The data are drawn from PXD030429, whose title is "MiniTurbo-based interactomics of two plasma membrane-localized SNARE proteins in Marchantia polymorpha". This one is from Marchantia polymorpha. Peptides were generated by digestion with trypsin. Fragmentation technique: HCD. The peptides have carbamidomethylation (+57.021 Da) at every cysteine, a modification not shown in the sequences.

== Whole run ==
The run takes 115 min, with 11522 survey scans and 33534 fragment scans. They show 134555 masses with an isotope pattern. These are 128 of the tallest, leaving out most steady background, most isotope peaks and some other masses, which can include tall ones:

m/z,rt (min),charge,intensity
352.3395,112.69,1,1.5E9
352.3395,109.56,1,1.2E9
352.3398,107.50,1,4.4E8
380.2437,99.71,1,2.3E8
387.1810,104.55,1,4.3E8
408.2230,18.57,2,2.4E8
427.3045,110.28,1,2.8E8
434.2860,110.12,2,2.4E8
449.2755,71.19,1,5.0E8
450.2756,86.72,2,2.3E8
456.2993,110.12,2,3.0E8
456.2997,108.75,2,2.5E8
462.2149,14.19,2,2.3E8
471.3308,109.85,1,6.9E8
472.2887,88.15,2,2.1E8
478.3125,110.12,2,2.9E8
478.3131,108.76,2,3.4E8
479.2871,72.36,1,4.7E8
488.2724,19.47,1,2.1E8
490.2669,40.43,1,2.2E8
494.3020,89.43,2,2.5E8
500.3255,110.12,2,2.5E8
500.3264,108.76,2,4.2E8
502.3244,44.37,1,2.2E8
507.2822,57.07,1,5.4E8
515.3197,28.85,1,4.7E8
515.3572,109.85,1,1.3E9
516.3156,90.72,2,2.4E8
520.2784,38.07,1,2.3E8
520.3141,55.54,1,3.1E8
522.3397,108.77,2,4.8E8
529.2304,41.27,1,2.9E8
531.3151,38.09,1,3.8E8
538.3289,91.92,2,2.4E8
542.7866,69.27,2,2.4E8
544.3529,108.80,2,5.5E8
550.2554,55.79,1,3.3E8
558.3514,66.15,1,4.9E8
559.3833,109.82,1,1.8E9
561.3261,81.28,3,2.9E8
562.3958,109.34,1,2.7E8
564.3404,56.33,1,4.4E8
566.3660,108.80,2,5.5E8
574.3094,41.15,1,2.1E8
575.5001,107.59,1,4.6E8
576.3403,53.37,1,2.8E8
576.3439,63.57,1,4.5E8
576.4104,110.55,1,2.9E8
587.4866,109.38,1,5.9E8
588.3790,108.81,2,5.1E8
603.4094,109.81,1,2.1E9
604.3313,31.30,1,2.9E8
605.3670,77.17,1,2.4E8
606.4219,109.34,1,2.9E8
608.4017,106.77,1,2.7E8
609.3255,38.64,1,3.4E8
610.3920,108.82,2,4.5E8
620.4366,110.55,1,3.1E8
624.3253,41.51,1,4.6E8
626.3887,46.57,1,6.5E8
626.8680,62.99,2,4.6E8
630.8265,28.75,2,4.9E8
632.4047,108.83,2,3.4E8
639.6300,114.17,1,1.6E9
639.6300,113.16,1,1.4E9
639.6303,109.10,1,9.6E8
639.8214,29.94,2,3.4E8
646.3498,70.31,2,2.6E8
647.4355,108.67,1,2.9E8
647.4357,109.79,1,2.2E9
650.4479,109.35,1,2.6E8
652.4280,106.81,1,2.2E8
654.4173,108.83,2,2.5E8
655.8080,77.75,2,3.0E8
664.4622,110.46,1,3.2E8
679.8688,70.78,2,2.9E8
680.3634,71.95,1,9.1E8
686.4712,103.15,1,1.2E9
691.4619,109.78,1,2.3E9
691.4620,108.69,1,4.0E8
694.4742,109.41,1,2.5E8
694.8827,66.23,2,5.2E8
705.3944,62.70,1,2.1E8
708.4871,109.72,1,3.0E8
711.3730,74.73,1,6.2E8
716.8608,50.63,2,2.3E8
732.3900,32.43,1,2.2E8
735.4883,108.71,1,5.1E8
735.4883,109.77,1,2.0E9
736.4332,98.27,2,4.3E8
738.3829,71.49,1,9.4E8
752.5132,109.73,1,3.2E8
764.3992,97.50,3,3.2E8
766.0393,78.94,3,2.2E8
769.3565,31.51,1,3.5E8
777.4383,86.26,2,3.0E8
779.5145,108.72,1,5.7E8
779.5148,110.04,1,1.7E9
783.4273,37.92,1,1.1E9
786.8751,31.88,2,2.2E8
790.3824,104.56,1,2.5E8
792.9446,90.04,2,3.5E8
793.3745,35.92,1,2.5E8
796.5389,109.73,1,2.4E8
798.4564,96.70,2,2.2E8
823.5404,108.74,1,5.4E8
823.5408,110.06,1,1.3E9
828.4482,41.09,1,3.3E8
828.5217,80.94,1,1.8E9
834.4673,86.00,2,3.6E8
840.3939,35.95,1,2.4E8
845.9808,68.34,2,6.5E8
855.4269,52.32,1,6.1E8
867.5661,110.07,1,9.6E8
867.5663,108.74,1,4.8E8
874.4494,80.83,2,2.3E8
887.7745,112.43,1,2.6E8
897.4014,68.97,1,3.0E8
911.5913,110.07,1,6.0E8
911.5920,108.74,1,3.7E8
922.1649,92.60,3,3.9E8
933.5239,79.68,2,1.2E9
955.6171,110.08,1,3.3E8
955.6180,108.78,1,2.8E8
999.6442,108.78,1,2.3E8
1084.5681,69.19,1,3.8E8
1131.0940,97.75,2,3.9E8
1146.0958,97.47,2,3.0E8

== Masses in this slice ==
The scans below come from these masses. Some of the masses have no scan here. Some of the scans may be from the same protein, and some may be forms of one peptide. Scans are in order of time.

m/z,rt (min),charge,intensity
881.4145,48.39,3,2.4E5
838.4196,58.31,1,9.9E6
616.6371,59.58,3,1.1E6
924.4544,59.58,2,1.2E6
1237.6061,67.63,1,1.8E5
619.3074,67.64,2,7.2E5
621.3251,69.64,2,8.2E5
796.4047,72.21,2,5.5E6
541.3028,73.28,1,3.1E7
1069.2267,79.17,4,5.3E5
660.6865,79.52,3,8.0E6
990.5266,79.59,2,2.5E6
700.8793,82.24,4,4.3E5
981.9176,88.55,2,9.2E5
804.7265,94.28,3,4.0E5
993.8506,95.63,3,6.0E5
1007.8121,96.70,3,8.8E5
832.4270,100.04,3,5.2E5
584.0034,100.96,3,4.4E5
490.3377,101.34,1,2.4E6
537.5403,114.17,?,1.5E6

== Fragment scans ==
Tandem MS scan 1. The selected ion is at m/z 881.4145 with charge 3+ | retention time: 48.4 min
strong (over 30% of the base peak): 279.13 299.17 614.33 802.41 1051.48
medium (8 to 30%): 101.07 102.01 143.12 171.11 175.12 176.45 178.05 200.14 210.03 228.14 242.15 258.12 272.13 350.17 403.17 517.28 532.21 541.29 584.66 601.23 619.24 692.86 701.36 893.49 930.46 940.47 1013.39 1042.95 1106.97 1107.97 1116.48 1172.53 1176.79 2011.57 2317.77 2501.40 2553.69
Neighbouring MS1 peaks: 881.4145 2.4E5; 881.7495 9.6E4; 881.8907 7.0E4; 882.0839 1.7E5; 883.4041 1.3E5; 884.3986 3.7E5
Top candidate: GLQLEPGRSEEEGNSEQTSPNVER (90%)
Ions assigned: immonium Q (101.07); a2 (143.12); b2 (171.11); y1 (175.12); internal LQ (242.15); b3 (299.17); y4 (517.28); b5 (541.29); y5 (614.33); y6 (701.36); y7 (802.41); y8 (930.46); y19-NH3²⁺ (1042.95); y19²⁺ (1051.48); y20-H2O²⁺ (1106.97); y21²⁺ (1172.53)

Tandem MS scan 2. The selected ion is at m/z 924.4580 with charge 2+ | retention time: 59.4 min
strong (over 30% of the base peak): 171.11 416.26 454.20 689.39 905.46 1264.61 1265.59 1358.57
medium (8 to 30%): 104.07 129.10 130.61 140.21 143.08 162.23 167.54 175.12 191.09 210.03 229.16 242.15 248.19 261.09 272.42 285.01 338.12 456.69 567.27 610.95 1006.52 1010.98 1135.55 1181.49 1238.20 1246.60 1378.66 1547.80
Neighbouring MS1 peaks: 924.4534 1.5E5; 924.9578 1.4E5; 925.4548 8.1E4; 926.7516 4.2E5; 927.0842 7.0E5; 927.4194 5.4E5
Top candidate: VAADNIEETSESSVLQR (99%)
Ions assigned: internal AA (143.08); b2 (171.11); y1 (175.12); b3 (242.15); y3 (416.26); b5-NH3 (454.20); y6 (689.39); y8 (905.46); y9 (1006.52); y10 (1135.55); y11-H2O (1246.60); y11 (1264.61)

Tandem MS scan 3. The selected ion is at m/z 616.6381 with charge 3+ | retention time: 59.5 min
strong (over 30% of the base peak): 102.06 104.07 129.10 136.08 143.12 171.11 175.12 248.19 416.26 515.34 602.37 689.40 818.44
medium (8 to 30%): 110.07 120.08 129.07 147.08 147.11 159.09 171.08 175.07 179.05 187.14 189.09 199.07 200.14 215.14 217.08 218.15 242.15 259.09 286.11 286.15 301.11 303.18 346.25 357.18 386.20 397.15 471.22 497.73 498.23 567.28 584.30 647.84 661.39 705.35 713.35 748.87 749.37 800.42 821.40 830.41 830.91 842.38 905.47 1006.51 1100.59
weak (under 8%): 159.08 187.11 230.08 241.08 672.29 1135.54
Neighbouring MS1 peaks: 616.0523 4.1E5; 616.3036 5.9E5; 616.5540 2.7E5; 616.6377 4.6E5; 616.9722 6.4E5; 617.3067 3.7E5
The same neutral mass as scan 2, in a different charge state and at about the same time. Recurring here: that scan's b2, b3, y1, y3, y6 and y8.
Top candidate: VAADNIEETSESSVLQR (99%)
Ions assigned: immonium E (102.06); a2 (143.12); internal SS-CO (147.08); internal TS-H2O (171.08); b2 (171.11); internal SS (175.07); y1 (175.12); internal SV (187.11); internal TS (189.09); internal SE-H2O (199.07); internal SE (217.08); internal DN (230.08); internal EE-H2O (241.08); b3 (242.15); internal EE (259.09); y2-NH3 (286.15); internal ADN (301.11); y2 (303.18); b4 (357.18); y3 (416.26); b5 (471.22); y4 (515.34); b6-NH3 (567.28); b6 (584.30); y5 (602.37); y6 (689.40); b7 (713.35); y7-H2O (800.42); y7 (818.44); y8 (905.47)

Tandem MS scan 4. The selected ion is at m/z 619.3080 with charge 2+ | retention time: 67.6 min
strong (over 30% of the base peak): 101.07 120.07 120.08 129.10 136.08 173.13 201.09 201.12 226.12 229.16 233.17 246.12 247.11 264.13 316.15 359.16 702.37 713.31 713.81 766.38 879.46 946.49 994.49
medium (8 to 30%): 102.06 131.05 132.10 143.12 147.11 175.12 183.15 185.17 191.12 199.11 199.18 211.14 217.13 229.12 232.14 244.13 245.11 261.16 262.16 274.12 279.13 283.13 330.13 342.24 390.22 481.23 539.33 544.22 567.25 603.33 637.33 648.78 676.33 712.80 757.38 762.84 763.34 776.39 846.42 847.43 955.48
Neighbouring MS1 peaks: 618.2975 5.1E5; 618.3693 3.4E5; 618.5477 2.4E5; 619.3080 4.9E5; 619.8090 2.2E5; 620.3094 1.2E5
Top candidate: QYPFPEIESK (90%)
Ions assigned: a1 (101.07); immonium E (102.06); immonium F (120.08); y1-H2O (129.10); immonium Y (136.08); y1 (147.11); a2 (264.13); b2-H2O (274.12); y6 (702.37); y8 (946.49)

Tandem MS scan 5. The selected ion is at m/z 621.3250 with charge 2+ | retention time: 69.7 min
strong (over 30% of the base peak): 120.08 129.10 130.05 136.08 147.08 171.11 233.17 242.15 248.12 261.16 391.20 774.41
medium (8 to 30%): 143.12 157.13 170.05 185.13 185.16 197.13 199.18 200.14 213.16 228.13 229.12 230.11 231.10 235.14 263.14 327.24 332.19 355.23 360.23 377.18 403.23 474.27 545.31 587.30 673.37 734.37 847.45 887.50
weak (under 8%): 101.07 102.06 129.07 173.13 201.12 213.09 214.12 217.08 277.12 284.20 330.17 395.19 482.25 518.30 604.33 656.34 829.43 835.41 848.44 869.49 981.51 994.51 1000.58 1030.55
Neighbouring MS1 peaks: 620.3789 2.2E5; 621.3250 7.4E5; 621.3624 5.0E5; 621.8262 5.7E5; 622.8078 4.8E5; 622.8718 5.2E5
Top candidate: FLKESELFTQ (99%)
Ions assigned: immonium Q (101.07); immonium E (102.06); immonium F (120.08); y1-H2O (129.07); y1-NH3 (130.05); y1 (147.08); internal ES (217.08); y2-H2O (230.11); y2-NH3 (231.10); a2 (233.17); y2 (248.12); b2 (261.16); internal SEL (330.17); y3-H2O (377.18); y3 (395.19); y8-H2O²⁺ (482.25); b4 (518.30); b6 (734.37); b7 (847.45); b8 (994.51)

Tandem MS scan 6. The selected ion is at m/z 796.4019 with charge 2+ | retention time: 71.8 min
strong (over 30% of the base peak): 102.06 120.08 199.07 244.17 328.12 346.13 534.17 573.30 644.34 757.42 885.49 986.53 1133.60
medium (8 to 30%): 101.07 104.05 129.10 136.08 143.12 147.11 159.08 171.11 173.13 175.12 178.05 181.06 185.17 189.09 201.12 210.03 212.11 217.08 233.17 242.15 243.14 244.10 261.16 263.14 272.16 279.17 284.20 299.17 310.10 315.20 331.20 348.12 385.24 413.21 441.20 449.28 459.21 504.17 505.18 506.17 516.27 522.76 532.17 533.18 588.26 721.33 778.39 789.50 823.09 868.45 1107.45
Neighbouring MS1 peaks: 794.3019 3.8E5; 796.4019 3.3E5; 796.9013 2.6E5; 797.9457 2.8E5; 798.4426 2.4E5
Top candidate: ESELFTQLAGGQSPK (99%)
Ions assigned: immonium Q (101.07); a1 (102.06); immonium F (120.08); y1-H2O (129.10); y1 (147.11); a2 (189.09); b2-H2O (199.07); b2 (217.08); internal LF-CO (233.17); internal QL (242.15); internal EL (243.14); y2 (244.17); internal LF (261.16); internal LAGG (299.17); b3-H2O (328.12); y3 (331.20); b3 (346.13); b4-H2O (441.20); b4 (459.21); y5 (516.27); y6 (573.30); y7 (644.34); y8 (757.42); y9-NH3 (868.45); y10 (986.53); y11 (1133.60)

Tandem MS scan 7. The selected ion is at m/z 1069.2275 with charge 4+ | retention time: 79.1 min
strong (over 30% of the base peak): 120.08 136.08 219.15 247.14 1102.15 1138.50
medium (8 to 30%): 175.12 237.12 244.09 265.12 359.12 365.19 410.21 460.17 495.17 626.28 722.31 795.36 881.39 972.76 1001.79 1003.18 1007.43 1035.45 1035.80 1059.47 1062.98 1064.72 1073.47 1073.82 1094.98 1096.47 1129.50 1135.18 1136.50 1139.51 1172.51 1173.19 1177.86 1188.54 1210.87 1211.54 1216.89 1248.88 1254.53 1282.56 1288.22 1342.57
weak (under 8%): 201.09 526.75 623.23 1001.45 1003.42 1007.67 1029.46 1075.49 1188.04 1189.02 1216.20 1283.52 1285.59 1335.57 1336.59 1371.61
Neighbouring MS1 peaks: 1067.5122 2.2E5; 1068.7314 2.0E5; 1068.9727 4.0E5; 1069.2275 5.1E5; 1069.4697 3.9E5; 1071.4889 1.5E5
Top candidate: FVYTDDQVSNTSSSATGHVSAPSTAGDFFNEFGSNSDNRR via the M+2 peak (85%); alternatively something unlisted (15%)
Ions assigned: immonium F (120.08); immonium Y (136.08); y1 (175.12); a2 (219.15); internal YT-CO (237.12); internal DQ (244.09); b2 (247.14); internal YT (265.12); internal DDQ (359.12); b3 (410.21); internal TDDQ (460.17); internal YTDD (495.17); y9²⁺ (526.75); b5 (626.28); y13²⁺ (795.36); y15²⁺ (881.39); y29³⁺ (1001.45); y29³⁺ isotope (1001.79); y9-NH3 (1035.45); y19²⁺ (1059.47); y20²⁺ (1094.98); y32³⁺ (1102.15); y21-H2O²⁺ (1129.50); y33³⁺ (1135.18); y21²⁺ (1138.50); y34³⁺ (1177.86); y22²⁺ (1188.04); y22²⁺ isotope (1188.54); b24-H2O²⁺ (1211.54); y35³⁺ (1216.20); y36³⁺ (1254.53); y37³⁺ (1288.22); y38³⁺ (1342.57)

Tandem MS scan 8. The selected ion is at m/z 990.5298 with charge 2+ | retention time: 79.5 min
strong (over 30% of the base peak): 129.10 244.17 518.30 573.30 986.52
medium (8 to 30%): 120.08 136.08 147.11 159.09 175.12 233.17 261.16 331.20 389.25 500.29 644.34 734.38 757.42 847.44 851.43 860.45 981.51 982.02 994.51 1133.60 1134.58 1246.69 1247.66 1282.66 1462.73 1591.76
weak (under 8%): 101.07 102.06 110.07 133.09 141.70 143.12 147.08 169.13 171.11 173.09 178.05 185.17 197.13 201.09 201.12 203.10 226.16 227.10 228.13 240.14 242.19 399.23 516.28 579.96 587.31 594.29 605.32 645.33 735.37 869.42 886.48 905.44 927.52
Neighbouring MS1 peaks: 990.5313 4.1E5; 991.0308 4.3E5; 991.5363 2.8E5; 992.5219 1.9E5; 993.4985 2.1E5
Compared with scan 6, this peptide measures about 388.26 Da heavier. The peaks in common include scan 6's y2, y3, y5, y6, y7, y8, y10 and y11. Shifted by that mass: that scan's b3 to 734.38 (b6 here).
Top candidate: FLKESELFTQLAGGQSPK (99%)
Ions assigned: immonium Q (101.07); immonium E (102.06); immonium F (120.08); y1-H2O (129.10); y1 (147.11); y2-H2O (226.16); a2 (233.17); internal LK (242.19); y2 (244.17); b2 (261.16); y3 (331.20); b3 (389.25); b4-H2O (500.29); y5 (516.28); b4 (518.30); y6 (573.30); b5-H2O (587.31); b5 (605.32); y7 (644.34); b6 (734.38); y8 (757.42); b7 (847.44); y16-H2O²⁺ (851.43); y16²⁺ (860.45); precursor-H2O²⁺ (981.51); precursor-NH3²⁺ (982.02); y10 (986.52); b8 (994.51); y11 (1133.60); y12 (1246.69); y14 (1462.73)

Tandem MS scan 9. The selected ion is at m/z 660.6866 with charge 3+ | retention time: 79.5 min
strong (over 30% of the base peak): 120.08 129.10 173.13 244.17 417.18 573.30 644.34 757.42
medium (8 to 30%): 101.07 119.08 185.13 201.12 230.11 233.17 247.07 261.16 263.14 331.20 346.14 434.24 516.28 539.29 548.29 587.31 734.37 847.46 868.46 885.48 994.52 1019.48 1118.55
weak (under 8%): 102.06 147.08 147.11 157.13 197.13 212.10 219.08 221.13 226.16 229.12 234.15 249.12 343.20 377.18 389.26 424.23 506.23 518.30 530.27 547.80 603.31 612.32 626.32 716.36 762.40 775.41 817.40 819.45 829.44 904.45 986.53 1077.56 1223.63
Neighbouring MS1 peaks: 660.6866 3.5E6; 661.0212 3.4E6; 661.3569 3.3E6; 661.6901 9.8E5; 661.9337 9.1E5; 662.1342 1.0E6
The same neutral mass as scan 8, at another charge and at about the same time. Recurring here: scan 8's y1, y2, y3, y5, y6, y7, y8 and y10.
Top candidate: FLKESELFTQLAGGQSPK (99%)
Ions assigned: immonium Q (101.07); immonium E (102.06); immonium F (120.08); y1-H2O (129.10); y1 (147.11); internal LA-CO (157.13); internal LA (185.13); internal TQ-H2O (212.10); y4-H2O²⁺ (221.13); y2-H2O (226.16); internal TQ (230.11); a2 (233.17); y2 (244.17); internal FT (249.12); b2 (261.16); y3 (331.20); internal TQL (343.20); internal FTQ (377.18); b3 (389.26); b7²⁺ (424.23); y9-H2O²⁺ (434.24); y5 (516.28); b4 (518.30); b9-H2O²⁺ (539.29); b9²⁺ (548.29); y6 (573.30); b10-H2O²⁺ (603.31); b10²⁺ (612.32); y7-H2O (626.32); y7 (644.34); b6-H2O (716.36); b6 (734.37); y8 (757.42); b7-H2O (829.44); b7 (847.46); y9-NH3 (868.46); y9 (885.48); y10 (986.53); b8 (994.52); b9-H2O (1077.56); b10 (1223.63)

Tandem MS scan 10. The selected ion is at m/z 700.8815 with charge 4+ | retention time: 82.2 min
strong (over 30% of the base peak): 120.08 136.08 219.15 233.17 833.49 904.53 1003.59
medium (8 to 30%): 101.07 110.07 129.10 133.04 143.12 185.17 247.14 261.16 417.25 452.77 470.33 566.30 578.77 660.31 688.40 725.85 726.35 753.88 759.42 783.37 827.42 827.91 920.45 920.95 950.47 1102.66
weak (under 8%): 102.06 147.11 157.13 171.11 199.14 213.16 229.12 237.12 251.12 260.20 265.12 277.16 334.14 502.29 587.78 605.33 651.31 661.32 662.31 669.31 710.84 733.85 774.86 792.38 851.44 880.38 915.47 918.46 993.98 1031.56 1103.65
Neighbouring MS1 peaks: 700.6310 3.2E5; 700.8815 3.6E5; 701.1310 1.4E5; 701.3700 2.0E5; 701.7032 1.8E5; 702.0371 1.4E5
Top candidate: VFTTRPDTLCGATYLVVAPEHPLLK via the M+2 peak (99%)
Ions assigned: immonium E (102.06); immonium H (110.07); immonium F (120.08); y1-H2O (129.10); immonium C(cam) (133.04); immonium Y (136.08); internal VA-CO (143.12); y1 (147.11); internal VA (171.11); internal LV-CO (185.17); internal VV (199.14); internal LV (213.16); a2 (219.15); internal TY-CO (237.12); b2 (247.14); y2 (260.20); internal TY (265.12); internal YL (277.16); y7²⁺ (417.25); y8²⁺ (452.77); y4 (470.33); b10-NH3²⁺ (587.78); b5 (605.33); b12-H2O²⁺ (651.31); b13²⁺ (710.84); b14-H2O²⁺ (783.37); b14²⁺ (792.38); y7 (833.49); y8 (904.53); b8 (918.46); y9 (1003.59); b9 (1031.56); y10 (1102.66)

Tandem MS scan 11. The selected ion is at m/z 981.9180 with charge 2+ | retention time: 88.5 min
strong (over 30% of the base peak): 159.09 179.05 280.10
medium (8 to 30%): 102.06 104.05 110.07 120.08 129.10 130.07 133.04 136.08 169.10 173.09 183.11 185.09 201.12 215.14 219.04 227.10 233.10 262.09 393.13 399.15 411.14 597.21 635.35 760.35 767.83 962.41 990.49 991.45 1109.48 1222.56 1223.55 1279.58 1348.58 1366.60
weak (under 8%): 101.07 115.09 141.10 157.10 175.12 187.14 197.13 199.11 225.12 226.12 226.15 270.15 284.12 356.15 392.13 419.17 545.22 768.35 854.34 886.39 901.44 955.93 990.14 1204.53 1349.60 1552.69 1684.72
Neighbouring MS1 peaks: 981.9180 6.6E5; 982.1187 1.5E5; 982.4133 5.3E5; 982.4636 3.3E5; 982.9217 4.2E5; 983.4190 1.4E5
Top candidate: KPEEFESDFIGSWMTC (99%)
Ions assigned: immonium E (102.06); immonium M (104.05); immonium F (120.08); immonium C(cam) (133.04); immonium W (159.09); y1 (179.05); internal PE-CO (199.11); b2 (226.15); internal PE (227.10); internal MT (233.10); y2-H2O (262.09); y2 (280.10); internal PEE (356.15); y3-H2O (393.13); y3 (411.14); internal WMT (419.17); y4 (597.21); b6 (760.35); b13-H2O²⁺ (767.83); b13-NH3²⁺ (768.35); b8 (962.41); b9 (1109.48); b10 (1222.56); b11 (1279.58); b12-NH3 (1349.60); b12 (1366.60); b13 (1552.69)

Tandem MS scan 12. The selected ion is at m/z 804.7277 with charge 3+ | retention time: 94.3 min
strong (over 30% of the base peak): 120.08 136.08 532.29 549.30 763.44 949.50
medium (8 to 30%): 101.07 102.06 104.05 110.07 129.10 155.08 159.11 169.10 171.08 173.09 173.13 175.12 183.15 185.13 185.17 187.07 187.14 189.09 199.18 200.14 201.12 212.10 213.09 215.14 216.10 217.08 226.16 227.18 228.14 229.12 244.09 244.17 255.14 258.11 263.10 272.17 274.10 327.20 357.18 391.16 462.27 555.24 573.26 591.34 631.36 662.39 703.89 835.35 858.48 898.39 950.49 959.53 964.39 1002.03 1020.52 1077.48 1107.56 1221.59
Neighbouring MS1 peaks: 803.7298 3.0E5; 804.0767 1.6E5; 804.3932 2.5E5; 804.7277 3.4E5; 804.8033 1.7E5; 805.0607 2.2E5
Top candidate: SEGAEVDFEILNSAGETISSSLR via the M+1 peak (99%)
Ions assigned: immonium E (102.06); immonium F (120.08); y1 (175.12); a2 (189.09); internal SAG (216.10); b2 (217.08); internal EGA (258.11); b3 (274.10); internal GAEV (357.18); y4 (462.27); y5 (549.30); b6-H2O (555.24); b6 (573.26); y6 (662.39); y7 (763.44); b8 (835.35); y9 (949.50); b9 (964.39); y10 (1020.52); b10 (1077.48); y11 (1107.56); y12 (1221.59)

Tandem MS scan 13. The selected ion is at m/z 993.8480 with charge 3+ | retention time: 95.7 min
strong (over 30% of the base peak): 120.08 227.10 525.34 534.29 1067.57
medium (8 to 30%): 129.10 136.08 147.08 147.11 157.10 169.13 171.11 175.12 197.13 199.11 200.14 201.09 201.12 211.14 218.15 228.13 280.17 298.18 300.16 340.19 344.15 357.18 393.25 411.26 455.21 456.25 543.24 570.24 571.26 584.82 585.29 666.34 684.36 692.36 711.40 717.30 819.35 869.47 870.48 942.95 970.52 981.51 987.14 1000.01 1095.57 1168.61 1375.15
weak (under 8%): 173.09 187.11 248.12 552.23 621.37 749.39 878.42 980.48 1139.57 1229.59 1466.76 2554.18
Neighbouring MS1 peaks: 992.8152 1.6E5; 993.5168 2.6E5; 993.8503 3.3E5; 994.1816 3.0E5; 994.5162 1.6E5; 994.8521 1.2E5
Top candidate: GVAEVDLPVTLPEIDDFTPTGTGEPPLAK via the M+1 peak (99%)
Ions assigned: immonium F (120.08); a2 (129.10); y1 (147.11); b2 (157.10); internal PV-CO (169.13); internal VA (171.11); internal AE-CO (173.09); internal PV (197.13); internal TP (199.11); a3 (200.14); internal AE (201.09); y2-NH3 (201.12); internal LP (211.14); y2 (218.15); internal PE (227.10); b3 (228.13); internal PVT-H2O (280.17); internal PVT (298.18); internal VAE (300.16); internal LPE (340.19); internal EVD (344.15); b4 (357.18); y4-NH3 (411.26); internal PEID (455.21); b5 (456.25); y5 (525.34); y11²⁺ (534.29); internal PTGTGE (543.24); internal PEIDD (570.24); b6 (571.26); y12²⁺ (584.82); b7-H2O (666.34); b7 (684.36); y7 (711.40); y9 (869.47); y18²⁺ (942.95); y10 (970.52); b10 (981.51); y11 (1067.57); y22-NH3²⁺ (1139.57); y12 (1168.61)

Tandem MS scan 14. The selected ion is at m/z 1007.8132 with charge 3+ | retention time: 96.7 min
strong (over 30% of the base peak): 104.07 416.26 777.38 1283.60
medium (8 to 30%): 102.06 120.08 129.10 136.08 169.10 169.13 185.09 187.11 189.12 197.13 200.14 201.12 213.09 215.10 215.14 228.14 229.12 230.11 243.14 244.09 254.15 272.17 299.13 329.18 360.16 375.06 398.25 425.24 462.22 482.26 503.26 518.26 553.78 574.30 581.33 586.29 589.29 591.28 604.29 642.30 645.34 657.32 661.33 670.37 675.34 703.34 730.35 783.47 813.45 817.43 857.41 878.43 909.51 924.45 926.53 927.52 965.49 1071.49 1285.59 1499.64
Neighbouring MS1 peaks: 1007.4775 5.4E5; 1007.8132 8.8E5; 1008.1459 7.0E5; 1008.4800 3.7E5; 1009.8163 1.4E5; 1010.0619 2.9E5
Top candidate: SSSLSAAAFAAAAASSAVSEPDFFPSFDSPK via the M+1 peak (60%); alternatively something unlisted (40%)
Ions assigned: immonium E (102.06); immonium F (120.08); y1-H2O (129.10); y4-NH3²⁺ (215.10); internal SAA (230.11); b3-H2O (244.09); internal PDF (360.16); b5 (462.22); b7-H2O (586.29); b7 (604.29); y11²⁺ (642.30); b8-H2O (657.32); b8 (675.34); y7 (777.38); y8 (924.45); y11 (1283.60); y13 (1499.64)

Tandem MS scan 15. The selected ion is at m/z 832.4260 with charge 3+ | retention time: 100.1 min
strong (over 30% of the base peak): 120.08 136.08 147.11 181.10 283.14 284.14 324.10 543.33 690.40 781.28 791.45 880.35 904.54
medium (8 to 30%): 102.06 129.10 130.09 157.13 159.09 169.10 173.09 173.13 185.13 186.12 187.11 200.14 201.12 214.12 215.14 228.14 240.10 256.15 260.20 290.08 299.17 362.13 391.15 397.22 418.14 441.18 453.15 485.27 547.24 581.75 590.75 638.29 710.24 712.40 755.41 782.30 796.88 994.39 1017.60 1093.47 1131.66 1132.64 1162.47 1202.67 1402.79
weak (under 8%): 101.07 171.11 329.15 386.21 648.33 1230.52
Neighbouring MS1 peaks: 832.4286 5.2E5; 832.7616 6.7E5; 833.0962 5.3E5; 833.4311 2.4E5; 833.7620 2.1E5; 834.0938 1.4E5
Top candidate: YCEQEAVNVSLANLLTFPWIK (99%)
Ions assigned: immonium Q (101.07); immonium E (102.06); immonium F (120.08); y1-H2O (129.10); y1-NH3 (130.09); immonium Y (136.08); y1 (147.11); internal LA-CO (157.13); immonium W (159.09); internal VS-H2O (169.10); internal AV (171.11); internal SL-CO (173.13); internal LA (185.13); internal VN-CO (186.12); internal VS (187.11); internal NL-CO (200.14); internal SL (201.12); internal VN (214.12); internal LT (215.14); internal NL (228.14); internal PW-CO (256.15); y2 (260.20); internal PW (284.14); internal CE (290.08); internal LAN (299.17); b2 (324.10); internal QEA (329.15); internal SLAN (386.21); internal PWI (397.22); internal CEQ (418.14); b3 (453.15); y4 (543.33); y5 (690.40); b5 (710.24); b6 (781.28); y6 (791.45); b7 (880.35); y7 (904.54); b8 (994.39); b9 (1093.47); y9 (1131.66)

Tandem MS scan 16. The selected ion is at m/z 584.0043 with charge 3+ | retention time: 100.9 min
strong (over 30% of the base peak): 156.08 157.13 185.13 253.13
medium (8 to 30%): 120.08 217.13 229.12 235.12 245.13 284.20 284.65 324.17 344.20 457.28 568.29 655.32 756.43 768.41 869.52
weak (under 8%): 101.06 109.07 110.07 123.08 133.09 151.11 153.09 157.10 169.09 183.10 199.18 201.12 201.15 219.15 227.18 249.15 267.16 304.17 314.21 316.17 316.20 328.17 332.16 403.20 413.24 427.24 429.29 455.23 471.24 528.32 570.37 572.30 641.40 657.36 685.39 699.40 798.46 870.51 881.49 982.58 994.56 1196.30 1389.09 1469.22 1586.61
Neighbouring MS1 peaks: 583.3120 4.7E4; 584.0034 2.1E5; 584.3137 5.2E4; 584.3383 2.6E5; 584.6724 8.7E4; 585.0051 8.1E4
Top candidate: AIVEPFVLLLSPFAPH (99%)
Ions assigned: immonium H (110.07); immonium F (120.08); y1 (156.08); a2 (157.13); b2 (185.13); internal LL-CO (199.18); internal LS (201.12); internal PF-CO (217.13); internal LL (227.18); internal VE (229.12); y2-H2O (235.12); internal PF (245.13); y2 (253.13); b3 (284.20); y5²⁺ (284.65); internal LLS (314.21); internal PFA (316.17); y3 (324.17); y6²⁺ (328.17); internal SPF (332.16); internal PFV (344.20); b4 (413.24); internal PFVL (457.28); y4 (471.24); y5 (568.29); internal PFVLL (570.37); y6 (655.32); b6 (657.36); b7 (756.43); y7 (768.41); b8 (869.52); y8 (881.49); y9 (994.56)

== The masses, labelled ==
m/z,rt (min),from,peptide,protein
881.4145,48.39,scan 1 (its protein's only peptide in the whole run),GLQLEPGRSEEEGNSEQTSPNVER,CCR4-NOT transcription complex subunit 10 (A0A176VK55) (rests on one peptide)
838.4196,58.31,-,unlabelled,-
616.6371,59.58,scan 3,VAADNIEETSESSVLQR,carbonic anhydrase (A0A176WG83)
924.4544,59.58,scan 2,VAADNIEETSESSVLQR,carbonic anhydrase (A0A176WG83)
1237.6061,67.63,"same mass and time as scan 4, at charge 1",QYPFPEIESK,leucine--tRNA ligase (A0AAF6B3N6)
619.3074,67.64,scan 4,QYPFPEIESK,leucine--tRNA ligase (A0AAF6B3N6)
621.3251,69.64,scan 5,FLKESELFTQ,carbonic anhydrase (A0A176WG83)
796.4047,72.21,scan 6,ESELFTQLAGGQSPK,carbonic anhydrase (A0A176WG83)
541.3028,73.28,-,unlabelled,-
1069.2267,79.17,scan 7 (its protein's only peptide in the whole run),FVYTDDQVSNTSSSATGHVSAPSTAGDFFNEFGSNSDNRR via the M+2 peak,Arf-GAP domain-containing protein (A0A176W7T4) (rests on one peptide)
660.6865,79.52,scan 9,FLKESELFTQLAGGQSPK,carbonic anhydrase (A0A176WG83)
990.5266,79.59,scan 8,FLKESELFTQLAGGQSPK,carbonic anhydrase (A0A176WG83)
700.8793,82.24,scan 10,VFTTRPDTLCGATYLVVAPEHPLLK via the M+2 peak,leucine--tRNA ligase (A0AAF6B3N6)
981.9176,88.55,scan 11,KPEEFESDFIGSWMTC,carbonic anhydrase (A0A176WG83)
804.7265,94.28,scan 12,SEGAEVDFEILNSAGETISSSLR via the M+1 peak,leucine--tRNA ligase (A0AAF6B3N6)
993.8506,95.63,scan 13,GVAEVDLPVTLPEIDDFTPTGTGEPPLAK via the M+1 peak,leucine--tRNA ligase (A0AAF6B3N6)
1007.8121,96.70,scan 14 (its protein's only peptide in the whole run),SSSLSAAAFAAAAASSAVSEPDFFPSFDSPK via the M+1 peak (uncertain),"Arf-GAP domain-containing protein (A0A176W7T4), if the peptide is right (rests on one peptide)"
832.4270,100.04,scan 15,YCEQEAVNVSLANLLTFPWIK,carbonic anhydrase (A0A176WG83)
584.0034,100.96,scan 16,AIVEPFVLLLSPFAPH,leucine--tRNA ligase (A0AAF6B3N6)
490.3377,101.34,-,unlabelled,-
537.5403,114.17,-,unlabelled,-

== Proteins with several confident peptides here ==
- Scans 2, 3, 5, 6, 8, 9, 11 and 15: 6 peptides of carbonic anhydrase (AXG93_1865s1160, A0A176WG83). These scans cover residues 132-148, 161-178, 259-274 and 297-317 of its 354 residues.
- Scans 4, 10, 12, 13 and 16: 5 peptides of leucine--tRNA ligase (Mp_3g22600, A0AAF6B3N6). These scans cover residues 141-150, 366-413, 596-624 and 911-926 of its 1019 residues.